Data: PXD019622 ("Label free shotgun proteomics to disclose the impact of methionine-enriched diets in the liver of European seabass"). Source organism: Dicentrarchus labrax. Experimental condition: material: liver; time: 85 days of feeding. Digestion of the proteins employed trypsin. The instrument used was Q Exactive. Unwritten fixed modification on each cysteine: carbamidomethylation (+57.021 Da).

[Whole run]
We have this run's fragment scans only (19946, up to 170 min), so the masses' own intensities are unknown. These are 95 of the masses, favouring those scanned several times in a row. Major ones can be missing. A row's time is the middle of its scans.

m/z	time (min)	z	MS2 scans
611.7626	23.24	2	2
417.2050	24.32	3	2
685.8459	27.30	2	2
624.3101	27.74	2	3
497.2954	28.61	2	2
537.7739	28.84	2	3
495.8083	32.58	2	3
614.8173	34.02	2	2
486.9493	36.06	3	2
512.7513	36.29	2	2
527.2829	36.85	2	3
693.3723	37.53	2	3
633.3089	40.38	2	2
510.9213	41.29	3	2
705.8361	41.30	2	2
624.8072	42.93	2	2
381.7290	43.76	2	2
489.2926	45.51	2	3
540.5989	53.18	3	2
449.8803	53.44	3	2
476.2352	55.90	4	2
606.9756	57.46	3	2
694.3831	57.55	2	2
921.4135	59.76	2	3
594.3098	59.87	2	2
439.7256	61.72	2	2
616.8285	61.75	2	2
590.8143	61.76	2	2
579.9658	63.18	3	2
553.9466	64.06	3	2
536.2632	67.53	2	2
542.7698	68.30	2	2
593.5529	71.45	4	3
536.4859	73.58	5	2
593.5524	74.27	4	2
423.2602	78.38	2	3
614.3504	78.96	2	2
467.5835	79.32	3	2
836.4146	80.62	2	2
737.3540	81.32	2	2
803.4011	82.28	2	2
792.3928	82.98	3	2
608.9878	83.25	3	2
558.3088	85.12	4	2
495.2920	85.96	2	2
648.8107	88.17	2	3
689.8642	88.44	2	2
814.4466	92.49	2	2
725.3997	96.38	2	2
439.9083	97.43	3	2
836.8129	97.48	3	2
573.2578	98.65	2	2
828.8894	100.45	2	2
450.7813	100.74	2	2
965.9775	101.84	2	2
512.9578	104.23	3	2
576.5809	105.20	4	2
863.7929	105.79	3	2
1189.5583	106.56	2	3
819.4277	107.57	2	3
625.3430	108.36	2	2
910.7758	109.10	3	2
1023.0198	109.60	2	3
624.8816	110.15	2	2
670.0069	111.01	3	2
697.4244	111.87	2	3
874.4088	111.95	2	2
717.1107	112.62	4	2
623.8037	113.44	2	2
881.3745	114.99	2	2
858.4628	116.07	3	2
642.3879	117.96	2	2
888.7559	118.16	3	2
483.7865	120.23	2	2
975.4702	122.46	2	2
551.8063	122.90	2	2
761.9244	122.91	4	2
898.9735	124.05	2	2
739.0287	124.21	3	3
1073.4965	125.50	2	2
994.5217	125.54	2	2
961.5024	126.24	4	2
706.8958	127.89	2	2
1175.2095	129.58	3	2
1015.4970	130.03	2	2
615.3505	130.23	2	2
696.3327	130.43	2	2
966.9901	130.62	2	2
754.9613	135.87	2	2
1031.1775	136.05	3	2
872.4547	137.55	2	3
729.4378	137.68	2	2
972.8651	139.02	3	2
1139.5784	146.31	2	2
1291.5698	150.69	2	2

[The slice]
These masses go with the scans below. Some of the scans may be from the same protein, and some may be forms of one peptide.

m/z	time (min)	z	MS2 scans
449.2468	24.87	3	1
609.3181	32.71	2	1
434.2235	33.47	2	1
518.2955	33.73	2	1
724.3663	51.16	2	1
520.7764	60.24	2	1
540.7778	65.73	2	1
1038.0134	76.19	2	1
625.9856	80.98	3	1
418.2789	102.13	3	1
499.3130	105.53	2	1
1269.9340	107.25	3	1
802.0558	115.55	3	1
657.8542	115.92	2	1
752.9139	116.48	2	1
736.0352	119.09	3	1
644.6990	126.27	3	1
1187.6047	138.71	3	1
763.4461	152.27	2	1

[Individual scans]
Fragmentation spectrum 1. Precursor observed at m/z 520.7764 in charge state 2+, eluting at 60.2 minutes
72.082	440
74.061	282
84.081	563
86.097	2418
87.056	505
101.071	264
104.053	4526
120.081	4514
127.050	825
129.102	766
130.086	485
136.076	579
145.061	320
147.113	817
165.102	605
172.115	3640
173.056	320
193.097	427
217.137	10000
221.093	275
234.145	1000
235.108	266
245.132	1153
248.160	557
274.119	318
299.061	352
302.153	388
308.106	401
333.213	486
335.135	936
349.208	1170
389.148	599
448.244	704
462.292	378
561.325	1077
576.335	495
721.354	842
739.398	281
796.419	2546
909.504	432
Rank 1: MLGYNLTTK, 99%
Assignments: 217.14 -> a2, 104.05 -> M immonium, 796.42 -> y7, 86.10 -> L/I immonium, 349.21 -> y3, 245.13 -> b2, 335.14 -> internal GYN, 147.11 -> y1, 129.10 -> y1-H2O, 136.08 -> Y immonium, 84.08 -> K-NH3 immonium, 248.16 -> y2, 87.06 -> N immonium, 576.34 -> y5, 130.09 -> y1-NH3, 909.50 -> y8, 193.10 -> internal GY-CO, 302.15 -> b3, 462.29 -> y4, 74.06 -> T immonium, 739.40 -> y6, 221.09 -> internal GY
Probably co-isolated: GDFCIDVSK, charge 2, m/z 520.74; its peaks: 173.06 -> b2, 234.15 -> y2, 333.21 -> y3, 448.24 -> y4, 561.33 -> y5, 721.35 -> y6

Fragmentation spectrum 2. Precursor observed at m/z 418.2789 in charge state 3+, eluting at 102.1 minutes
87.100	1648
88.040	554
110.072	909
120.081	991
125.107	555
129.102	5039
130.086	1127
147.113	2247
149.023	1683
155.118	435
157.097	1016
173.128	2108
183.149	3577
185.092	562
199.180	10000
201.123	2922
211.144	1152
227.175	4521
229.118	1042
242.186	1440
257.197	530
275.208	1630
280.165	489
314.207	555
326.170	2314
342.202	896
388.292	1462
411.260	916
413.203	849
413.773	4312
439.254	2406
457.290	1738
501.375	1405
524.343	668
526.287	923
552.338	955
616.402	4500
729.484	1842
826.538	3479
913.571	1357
Rank 1: ILLSPIDILKK, 99%
Assignments: 199.18 -> a2, 129.10 -> y1-H2O, 227.18 -> b2, 616.40 -> y5, 413.77 -> y7^2+, 183.15 -> internal PI-CO, 826.54 -> y7, 201.12 -> internal LS, 439.25 -> internal PIDI, 326.17 -> internal PID, 147.11 -> y1, 173.13 -> internal LS-CO, 729.48 -> y6, 457.29 -> y8^2+, 275.21 -> y2, 388.29 -> y3, 242.19 -> internal LK, 501.38 -> y4, 913.57 -> y8, 211.14 -> internal PI, 130.09 -> y1-NH3, 229.12 -> internal ID, 157.10 -> internal SP-CO, 552.34 -> internal PIDIL, 411.26 -> internal LLSP, 342.20 -> internal IDI, 413.20 -> internal SPID, 524.34 -> b5, 185.09 -> internal SP, 314.21 -> internal LLS, 88.04 -> D immonium, 257.20 -> y2-H2O

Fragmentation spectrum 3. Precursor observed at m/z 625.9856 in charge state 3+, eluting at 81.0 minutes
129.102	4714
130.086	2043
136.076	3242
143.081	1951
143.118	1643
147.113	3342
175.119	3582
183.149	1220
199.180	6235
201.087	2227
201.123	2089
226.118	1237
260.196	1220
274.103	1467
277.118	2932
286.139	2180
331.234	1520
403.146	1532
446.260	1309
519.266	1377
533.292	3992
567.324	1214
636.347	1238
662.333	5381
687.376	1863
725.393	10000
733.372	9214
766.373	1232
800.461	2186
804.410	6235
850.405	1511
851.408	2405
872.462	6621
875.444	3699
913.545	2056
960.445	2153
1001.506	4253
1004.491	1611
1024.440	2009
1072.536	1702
Rank 1: KGPNGISAFEAAAESDAIK, 99%
Assignments: 725.39 -> b8, 733.37 -> y7, 872.46 -> b9, 804.41 -> y8, 662.33 -> y6, 129.10 -> y1-H2O, 1001.51 -> b10, 533.29 -> y5, 875.44 -> y9, 147.11 -> y1, 277.12 -> internal FE, 201.09 -> internal EA, 201.12 -> internal IS, 130.09 -> y1-NH3, 143.08 -> internal AA, 1072.54 -> b11, 1004.49 -> y10, 403.15 -> internal AESD, 331.23 -> y3, 274.10 -> internal SDA, 446.26 -> y4, 636.35 -> b7-H2O, 260.20 -> y2, 567.32 -> b6

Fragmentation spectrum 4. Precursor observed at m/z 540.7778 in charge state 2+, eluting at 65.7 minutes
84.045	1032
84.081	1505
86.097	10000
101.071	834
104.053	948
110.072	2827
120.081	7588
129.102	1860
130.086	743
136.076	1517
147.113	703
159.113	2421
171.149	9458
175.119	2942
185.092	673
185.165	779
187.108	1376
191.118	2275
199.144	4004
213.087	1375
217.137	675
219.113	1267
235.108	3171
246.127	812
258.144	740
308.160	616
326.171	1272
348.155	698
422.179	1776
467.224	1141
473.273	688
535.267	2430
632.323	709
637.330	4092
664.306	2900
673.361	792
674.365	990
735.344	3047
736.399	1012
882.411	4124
Rank 1: VVFAELSCR, 99%
Assignments: 86.10 -> L/I immonium, 171.15 -> a2, 120.08 -> F immonium, 882.41 -> y7, 199.14 -> b2, 735.34 -> y6, 175.12 -> y1, 664.31 -> y5, 535.27 -> y4, 191.12 -> internal FA-CO, 422.18 -> y3, 219.11 -> internal FA, 84.05 -> E-H2O immonium, 348.16 -> internal FAE

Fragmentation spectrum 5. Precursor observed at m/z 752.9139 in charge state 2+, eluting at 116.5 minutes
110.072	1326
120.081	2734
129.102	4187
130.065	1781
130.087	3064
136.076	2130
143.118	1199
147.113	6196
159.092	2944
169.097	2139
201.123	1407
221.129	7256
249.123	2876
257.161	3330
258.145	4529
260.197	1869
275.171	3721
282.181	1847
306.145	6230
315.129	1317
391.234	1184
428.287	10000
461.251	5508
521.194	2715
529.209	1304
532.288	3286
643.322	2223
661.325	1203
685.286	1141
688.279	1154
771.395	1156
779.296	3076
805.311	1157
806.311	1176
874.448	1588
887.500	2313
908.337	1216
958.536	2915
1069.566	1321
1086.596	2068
Rank 1: TFGLQATNMLPALK, 99%
Assignments: 428.29 -> y4, 221.13 -> a2, 306.15 -> b3, 147.11 -> y1, 129.10 -> y1-H2O, 130.09 -> y1-NH3, 958.54 -> y9, 249.12 -> b2, 120.08 -> F immonium, 887.50 -> y8, 169.10 -> internal PA, 1086.60 -> y10, 260.20 -> y2, 282.18 -> internal LPA, 1069.57 -> y10-NH3

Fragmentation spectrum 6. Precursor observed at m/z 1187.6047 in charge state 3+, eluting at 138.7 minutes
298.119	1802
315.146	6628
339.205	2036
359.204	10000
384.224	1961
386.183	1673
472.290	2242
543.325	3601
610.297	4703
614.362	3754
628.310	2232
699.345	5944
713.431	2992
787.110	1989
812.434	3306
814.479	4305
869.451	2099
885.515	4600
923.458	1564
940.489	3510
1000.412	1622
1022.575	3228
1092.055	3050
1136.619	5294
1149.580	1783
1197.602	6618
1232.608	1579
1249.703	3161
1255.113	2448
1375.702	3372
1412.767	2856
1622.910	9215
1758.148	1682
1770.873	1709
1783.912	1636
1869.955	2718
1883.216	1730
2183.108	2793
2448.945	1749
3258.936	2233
Rank 1: EIWQAALGALNPNPTDSCPLYLNHATVAALPSR, 98%
Assignments: 359.20 -> y3, 1622.91 -> y15, 315.15 -> internal WQ, 1197.60 -> y22^2+, 699.35 -> b6, 1136.62 -> y11, 610.30 -> b5-H2O, 885.52 -> y9, 814.48 -> y8, 614.36 -> y6, 543.33 -> y5, 940.49 -> b9, 812.43 -> b7, 1022.58 -> y10, 1249.70 -> y12, 1092.06 -> y20^2+, 713.43 -> y7, 1412.77 -> y13, 2183.11 -> y20, 1869.96 -> y17, 472.29 -> y4, 628.31 -> b5, 869.45 -> b8, 384.22 -> internal QAAL, 386.18 -> internal WQA, 923.46 -> b9-NH3

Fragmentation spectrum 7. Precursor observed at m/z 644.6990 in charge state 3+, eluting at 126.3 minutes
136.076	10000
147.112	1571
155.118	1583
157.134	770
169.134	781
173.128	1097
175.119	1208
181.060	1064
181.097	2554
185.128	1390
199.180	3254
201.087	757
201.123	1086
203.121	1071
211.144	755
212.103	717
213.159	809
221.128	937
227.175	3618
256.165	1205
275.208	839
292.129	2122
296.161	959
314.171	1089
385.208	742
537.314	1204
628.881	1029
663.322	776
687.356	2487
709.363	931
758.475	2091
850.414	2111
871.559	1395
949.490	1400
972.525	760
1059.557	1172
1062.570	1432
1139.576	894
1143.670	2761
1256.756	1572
Rank 1: YQEALALGSQLLQELKK, 90%
Assignments: 136.08 -> Y immonium, 1143.67 -> y10, 292.13 -> b2, 758.48 -> y6, 1256.76 -> y11, 147.11 -> y1, 871.56 -> y7, 256.17 -> internal ALA, 314.17 -> internal EAL, 628.88 -> y11^2+, 296.16 -> internal EAL-H2O, 275.21 -> y2, 385.21 -> internal EALA

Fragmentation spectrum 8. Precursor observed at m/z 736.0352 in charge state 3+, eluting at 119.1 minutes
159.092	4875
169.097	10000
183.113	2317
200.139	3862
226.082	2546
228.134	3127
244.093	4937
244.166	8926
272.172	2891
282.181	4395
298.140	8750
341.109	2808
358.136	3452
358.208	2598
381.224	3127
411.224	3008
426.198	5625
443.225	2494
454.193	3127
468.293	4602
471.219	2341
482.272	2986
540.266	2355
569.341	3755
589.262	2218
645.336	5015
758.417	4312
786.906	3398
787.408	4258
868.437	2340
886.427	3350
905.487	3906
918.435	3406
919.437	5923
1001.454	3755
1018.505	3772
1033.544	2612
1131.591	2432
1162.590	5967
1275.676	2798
Rank 1: GGENIYPAEIEQFLYTHPK, 99%
Assignments: 169.10 -> internal PA, 244.17 -> y2, 298.14 -> internal PAE, 1162.59 -> y9, 645.34 -> y5, 244.09 -> b3, 758.42 -> y6, 787.41 -> y13^2+ M+1, 905.49 -> y7, 200.14 -> internal NI-CO, 358.14 -> b4, 786.91 -> y13^2+, 228.13 -> internal NI, 381.22 -> y3, 454.19 -> b5-NH3, 411.22 -> internal PAEI, 482.27 -> y4, 341.11 -> b4-NH3, 1275.68 -> y10, 1033.54 -> y8, 226.08 -> b3-H2O, 443.23 -> a5, 540.27 -> internal PAEIE, 471.22 -> b5, 868.44 -> y14^2+

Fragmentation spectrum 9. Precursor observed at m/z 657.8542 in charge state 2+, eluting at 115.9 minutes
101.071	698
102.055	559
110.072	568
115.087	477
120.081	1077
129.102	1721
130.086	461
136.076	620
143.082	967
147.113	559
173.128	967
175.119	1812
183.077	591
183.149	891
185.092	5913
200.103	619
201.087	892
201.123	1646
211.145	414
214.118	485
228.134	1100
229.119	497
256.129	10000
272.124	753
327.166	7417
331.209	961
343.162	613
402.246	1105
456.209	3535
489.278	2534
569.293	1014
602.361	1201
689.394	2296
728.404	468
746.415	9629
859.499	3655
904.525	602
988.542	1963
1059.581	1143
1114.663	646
Rank 1: [+42.0106]-AAAAELGSLSAGVR, 99%
Assignments: 256.13 -> b3, 746.42 -> y8, 327.17 -> b4, 185.09 -> b2, 859.50 -> y9, 456.21 -> b5, 489.28 -> y5, 689.39 -> y7, 988.54 -> y10, 175.12 -> y1, 201.12 -> internal SL, 602.36 -> y6, 1059.58 -> y11, 402.25 -> y4, 228.13 -> a3, 569.29 -> b6, 143.08 -> internal AA, 173.13 -> internal SL-CO, 331.21 -> y3, 201.09 -> internal AE, 272.12 -> internal AAE, 343.16 -> internal AAAE, 183.08 -> internal AE-H2O, 102.06 -> E immonium, 214.12 -> internal AAA, 115.09 -> internal AA-CO, 728.40 -> y8-H2O

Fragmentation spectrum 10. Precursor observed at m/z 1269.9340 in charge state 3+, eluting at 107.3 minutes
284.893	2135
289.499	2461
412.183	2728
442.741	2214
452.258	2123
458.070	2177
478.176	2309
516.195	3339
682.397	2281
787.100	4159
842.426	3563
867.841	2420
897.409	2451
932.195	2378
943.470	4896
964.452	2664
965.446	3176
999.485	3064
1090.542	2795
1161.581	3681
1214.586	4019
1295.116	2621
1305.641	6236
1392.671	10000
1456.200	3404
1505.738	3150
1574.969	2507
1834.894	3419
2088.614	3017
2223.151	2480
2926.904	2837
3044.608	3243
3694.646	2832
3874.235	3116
Rank 1: none found

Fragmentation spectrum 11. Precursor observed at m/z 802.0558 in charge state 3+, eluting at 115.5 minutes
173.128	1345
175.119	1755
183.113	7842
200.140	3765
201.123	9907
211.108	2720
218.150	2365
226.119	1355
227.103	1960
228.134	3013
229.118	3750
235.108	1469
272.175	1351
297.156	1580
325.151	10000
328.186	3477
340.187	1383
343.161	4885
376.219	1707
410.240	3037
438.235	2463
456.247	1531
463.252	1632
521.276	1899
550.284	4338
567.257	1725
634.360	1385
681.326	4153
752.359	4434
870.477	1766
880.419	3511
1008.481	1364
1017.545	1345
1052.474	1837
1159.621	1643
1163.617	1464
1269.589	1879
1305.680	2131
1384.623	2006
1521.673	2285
Rank 1: EVNLLNSIHDNFQQAMSSSAAK, 99%
Assignments: 325.15 -> b3-H2O, 201.12 -> a2, 343.16 -> b3, 752.36 -> y8, 550.28 -> y6, 681.33 -> y7, 200.14 -> y2-H2O, 229.12 -> b2, 880.42 -> y9, 228.13 -> internal NL, 211.11 -> b2-H2O, 438.24 -> b4-H2O, 218.15 -> y2, 1521.67 -> y14, 1384.62 -> y13, 1269.59 -> y12, 376.22 -> y4, 463.25 -> y5, 456.25 -> b4, 1008.48 -> y10

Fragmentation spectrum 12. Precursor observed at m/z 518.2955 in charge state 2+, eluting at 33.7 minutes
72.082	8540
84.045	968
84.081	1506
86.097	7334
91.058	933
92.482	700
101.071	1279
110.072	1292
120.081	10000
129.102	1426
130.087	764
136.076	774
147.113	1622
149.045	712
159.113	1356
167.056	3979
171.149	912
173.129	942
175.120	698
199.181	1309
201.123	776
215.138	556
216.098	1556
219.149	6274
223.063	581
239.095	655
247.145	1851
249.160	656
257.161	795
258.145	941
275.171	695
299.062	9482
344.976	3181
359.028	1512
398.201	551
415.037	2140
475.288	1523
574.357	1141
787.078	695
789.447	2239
Rank 1: VFSQVTVQK, 99%
Assignments: 120.08 -> F immonium, 72.08 -> V immonium, 219.15 -> a2, 789.45 -> y7, 247.15 -> b2, 147.11 -> y1, 216.10 -> internal SQ, 475.29 -> y4, 84.08 -> K-NH3 immonium, 129.10 -> y1-H2O, 101.07 -> Q immonium, 574.36 -> y5, 84.05 -> Q-NH3 immonium, 173.13 -> internal VT-CO, 258.15 -> y2-NH3, 257.16 -> y2-H2O, 201.12 -> internal VT, 130.09 -> y1-NH3, 275.17 -> y2

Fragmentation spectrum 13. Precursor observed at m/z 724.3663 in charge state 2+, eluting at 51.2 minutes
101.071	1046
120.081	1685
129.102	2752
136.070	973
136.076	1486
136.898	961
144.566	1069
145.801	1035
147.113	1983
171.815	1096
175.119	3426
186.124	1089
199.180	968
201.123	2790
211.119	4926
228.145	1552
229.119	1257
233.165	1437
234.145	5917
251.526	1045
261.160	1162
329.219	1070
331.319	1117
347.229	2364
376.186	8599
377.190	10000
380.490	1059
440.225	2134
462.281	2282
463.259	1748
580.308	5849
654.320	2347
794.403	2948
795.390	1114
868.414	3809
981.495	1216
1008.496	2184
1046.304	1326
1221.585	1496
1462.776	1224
Rank 1: ARPDVDVDIYER, 90%
Assignments: 580.31 -> y4, 211.12 -> b2-NH3, 868.41 -> b8, 175.12 -> y1, 794.40 -> y6, 654.32 -> b6, 1008.50 -> y8, 440.23 -> b4, 228.15 -> b2, 136.08 -> Y immonium, 981.50 -> b9

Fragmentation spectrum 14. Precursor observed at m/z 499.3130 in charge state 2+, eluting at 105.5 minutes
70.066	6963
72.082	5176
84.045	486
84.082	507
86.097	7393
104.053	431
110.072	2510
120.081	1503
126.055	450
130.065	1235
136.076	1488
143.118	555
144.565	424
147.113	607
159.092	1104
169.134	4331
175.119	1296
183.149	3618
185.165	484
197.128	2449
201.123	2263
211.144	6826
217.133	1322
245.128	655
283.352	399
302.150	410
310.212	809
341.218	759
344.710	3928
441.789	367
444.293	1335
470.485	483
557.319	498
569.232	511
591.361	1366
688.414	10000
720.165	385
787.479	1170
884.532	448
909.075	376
Rank 1: LPVPFGLVR, 99%
Assignments: 688.41 -> y6, 86.10 -> L/I immonium, 70.07 -> P immonium, 211.14 -> b2, 72.08 -> V immonium, 169.13 -> internal PV-CO, 344.71 -> y6^2+, 183.15 -> a2, 197.13 -> internal PV, 120.08 -> F immonium, 591.36 -> y5, 444.29 -> y4, 217.13 -> internal PF-CO, 175.12 -> y1, 787.48 -> y7, 310.21 -> b3, 245.13 -> internal PF, 884.53 -> y8, 302.15 -> internal PFG

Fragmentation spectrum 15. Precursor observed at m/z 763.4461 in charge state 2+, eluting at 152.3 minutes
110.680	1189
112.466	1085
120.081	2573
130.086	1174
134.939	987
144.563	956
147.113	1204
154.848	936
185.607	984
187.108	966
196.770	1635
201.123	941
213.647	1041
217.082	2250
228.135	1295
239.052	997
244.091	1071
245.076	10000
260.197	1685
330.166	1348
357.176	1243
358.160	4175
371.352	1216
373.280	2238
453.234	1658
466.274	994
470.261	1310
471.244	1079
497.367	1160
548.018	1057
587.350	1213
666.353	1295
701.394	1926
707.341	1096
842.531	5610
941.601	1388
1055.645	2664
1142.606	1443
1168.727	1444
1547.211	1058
Rank 1: DEILNVLQDILLK, 99%
Assignments: 245.08 -> b2, 842.53 -> y7, 358.16 -> b3, 1055.65 -> y9, 217.08 -> a2, 373.28 -> y3, 260.20 -> y2, 453.23 -> b4-H2O, 1168.73 -> y10, 941.60 -> y8, 330.17 -> a3, 470.26 -> internal EILN, 228.14 -> internal LN, 357.18 -> internal LQD, 147.11 -> y1, 130.09 -> y1-NH3, 471.24 -> b4, 244.09 -> internal QD

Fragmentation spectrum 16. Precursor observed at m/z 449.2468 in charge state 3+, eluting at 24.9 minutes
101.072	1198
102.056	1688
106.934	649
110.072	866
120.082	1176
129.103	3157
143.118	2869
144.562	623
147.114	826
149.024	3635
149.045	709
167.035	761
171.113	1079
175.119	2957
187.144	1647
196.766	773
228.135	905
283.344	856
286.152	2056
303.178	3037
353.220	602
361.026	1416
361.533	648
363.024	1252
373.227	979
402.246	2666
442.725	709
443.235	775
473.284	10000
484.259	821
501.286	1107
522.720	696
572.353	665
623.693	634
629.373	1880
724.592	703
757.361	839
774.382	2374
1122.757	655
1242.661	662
Rank 1: KLMQESGVAVQR, 99%
Assignments: 473.28 -> y4, 303.18 -> y2, 175.12 -> y1, 143.12 -> internal VA-CO, 402.25 -> y3, 774.38 -> b7, 286.15 -> y2-NH3, 629.37 -> y6, 102.06 -> E immonium, 101.07 -> Q immonium, 501.29 -> b4, 171.11 -> internal VA, 373.23 -> b3, 228.14 -> internal VQ, 757.36 -> b7-NH3, 484.26 -> b4-NH3, 572.35 -> y5

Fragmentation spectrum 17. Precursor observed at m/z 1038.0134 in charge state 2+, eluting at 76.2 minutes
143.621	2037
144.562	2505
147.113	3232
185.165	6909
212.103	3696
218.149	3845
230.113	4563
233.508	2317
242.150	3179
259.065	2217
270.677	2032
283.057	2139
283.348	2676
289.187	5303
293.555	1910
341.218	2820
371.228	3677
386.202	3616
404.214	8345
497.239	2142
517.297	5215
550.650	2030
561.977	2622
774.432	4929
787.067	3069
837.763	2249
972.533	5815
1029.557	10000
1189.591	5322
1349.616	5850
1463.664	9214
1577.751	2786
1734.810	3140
Rank 1: VIQTGLNCCGPTGTVIDAAK, 99%
Assignments: 1029.56 -> y11, 1463.66 -> y14, 404.21 -> y4, 185.17 -> a2, 1349.62 -> y13, 972.53 -> y10, 1189.59 -> y12, 289.19 -> y3, 517.30 -> y5, 774.43 -> y8, 230.11 -> internal QT, 218.15 -> y2, 212.10 -> internal QT-H2O, 371.23 -> internal GTVI, 386.20 -> y4-H2O, 147.11 -> y1, 242.15 -> internal IQ, 1734.81 -> y17, 341.22 -> b3

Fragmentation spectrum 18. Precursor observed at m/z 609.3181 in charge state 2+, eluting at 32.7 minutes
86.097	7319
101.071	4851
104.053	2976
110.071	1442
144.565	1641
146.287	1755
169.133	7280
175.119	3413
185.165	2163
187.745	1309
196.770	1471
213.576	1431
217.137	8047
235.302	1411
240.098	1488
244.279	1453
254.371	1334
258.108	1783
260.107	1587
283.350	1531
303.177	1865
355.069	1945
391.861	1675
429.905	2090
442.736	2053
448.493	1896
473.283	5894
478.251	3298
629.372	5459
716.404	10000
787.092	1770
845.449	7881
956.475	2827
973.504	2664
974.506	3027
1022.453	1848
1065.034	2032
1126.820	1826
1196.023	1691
Against scan 16, this peptide measures about 128.10 Da lighter. Recurring here: that scan's y1, y2, y4 and y6.
Rank 1: LMQESGVAVQR, 99%
Assignments: 716.40 -> y7, 217.14 -> a2, 845.45 -> y8, 86.10 -> L/I immonium, 473.28 -> y4, 629.37 -> y6, 101.07 -> Q immonium, 175.12 -> y1, 478.25 -> y9-H2O^2+, 974.51 -> y9 M+1, 104.05 -> M immonium, 956.48 -> y9-NH3, 973.50 -> y9, 303.18 -> y2, 258.11 -> internal QE, 260.11 -> internal MQ, 240.10 -> internal QE-H2O

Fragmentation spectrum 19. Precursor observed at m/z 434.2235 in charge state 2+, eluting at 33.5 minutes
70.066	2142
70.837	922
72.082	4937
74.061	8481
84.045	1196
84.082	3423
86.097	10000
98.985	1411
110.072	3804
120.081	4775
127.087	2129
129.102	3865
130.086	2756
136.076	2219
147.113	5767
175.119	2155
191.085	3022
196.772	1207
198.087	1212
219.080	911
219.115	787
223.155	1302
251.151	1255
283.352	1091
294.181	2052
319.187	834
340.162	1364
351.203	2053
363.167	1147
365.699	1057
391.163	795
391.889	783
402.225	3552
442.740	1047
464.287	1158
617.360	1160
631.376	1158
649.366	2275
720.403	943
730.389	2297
Rank 1: M[+15.9949]AANLGFK, 99%
Assignments: 86.10 -> L/I immonium, 147.11 -> y1, 120.08 -> F immonium, 129.10 -> y1-H2O, 402.23 -> parent-CH4SO^2+, 84.08 -> K-NH3 immonium, 191.09 -> a2, 130.09 -> y1-NH3, 649.37 -> y6, 351.20 -> y3, 294.18 -> y2, 340.16 -> b4-CH4SO, 464.29 -> y4, 720.40 -> y7, 219.08 -> b2

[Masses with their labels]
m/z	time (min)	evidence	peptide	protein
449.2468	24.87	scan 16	KLMQESGVAVQR	SUCLG2
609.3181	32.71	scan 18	LMQESGVAVQR	SUCLG2
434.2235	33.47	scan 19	M[+15.9949]AANLGFK	SUCLG2
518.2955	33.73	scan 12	VFSQVTVQK	eps8a
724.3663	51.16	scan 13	ARPDVDVDIYER	fdxr
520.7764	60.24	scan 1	MLGYNLTTK	SUCLG2
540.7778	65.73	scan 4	VVFAELSCR	abcf1
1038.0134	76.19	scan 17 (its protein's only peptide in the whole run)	VIQTGLNCCGPTGTVIDAAK	cd9a (rests on one peptide)
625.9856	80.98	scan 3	KGPNGISAFEAAAESDAIK	mtpn
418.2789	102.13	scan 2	ILLSPIDILKK	fdxr
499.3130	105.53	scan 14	LPVPFGLVR	fdxr
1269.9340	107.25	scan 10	unlabelled	-
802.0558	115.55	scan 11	EVNLLNSIHDNFQQAMSSSAAK	ccdc93
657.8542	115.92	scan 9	[+42.0106]-AAAAELGSLSAGVR	agmo
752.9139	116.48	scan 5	TFGLQATNMLPALK	COQ6
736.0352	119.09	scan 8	GGENIYPAEIEQFLYTHPK	Medium-chain acyl-CoA ligase ACSF2, mitochondrial (A0A8C4HW17)
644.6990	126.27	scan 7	YQEALALGSQLLQELKK	PSMD11
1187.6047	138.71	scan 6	EIWQAALGALNPNPTDSCPLYLNHATVAALPSR	Aminopeptidase like 1 (A0A8P4G9P6)
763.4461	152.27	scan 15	DEILNVLQDILLK	ltn1

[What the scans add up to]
- Scans 1, 16, 18 and 19: 4 peptides of Succinate--CoA ligase [GDP-forming] subunit beta, mitochondrial (SUCLG2, A0A8P4GB30). These scans cover residues 47-58, 129-137 and 216-223 of its 440 residues.
- Scans 2, 13 and 14: 3 peptides of NADPH:adrenodoxin oxidoreductase, mitochondrial (fdxr, A0A8C4DV11). These scans cover residues 67-87 and 202-212 of its 497 residues.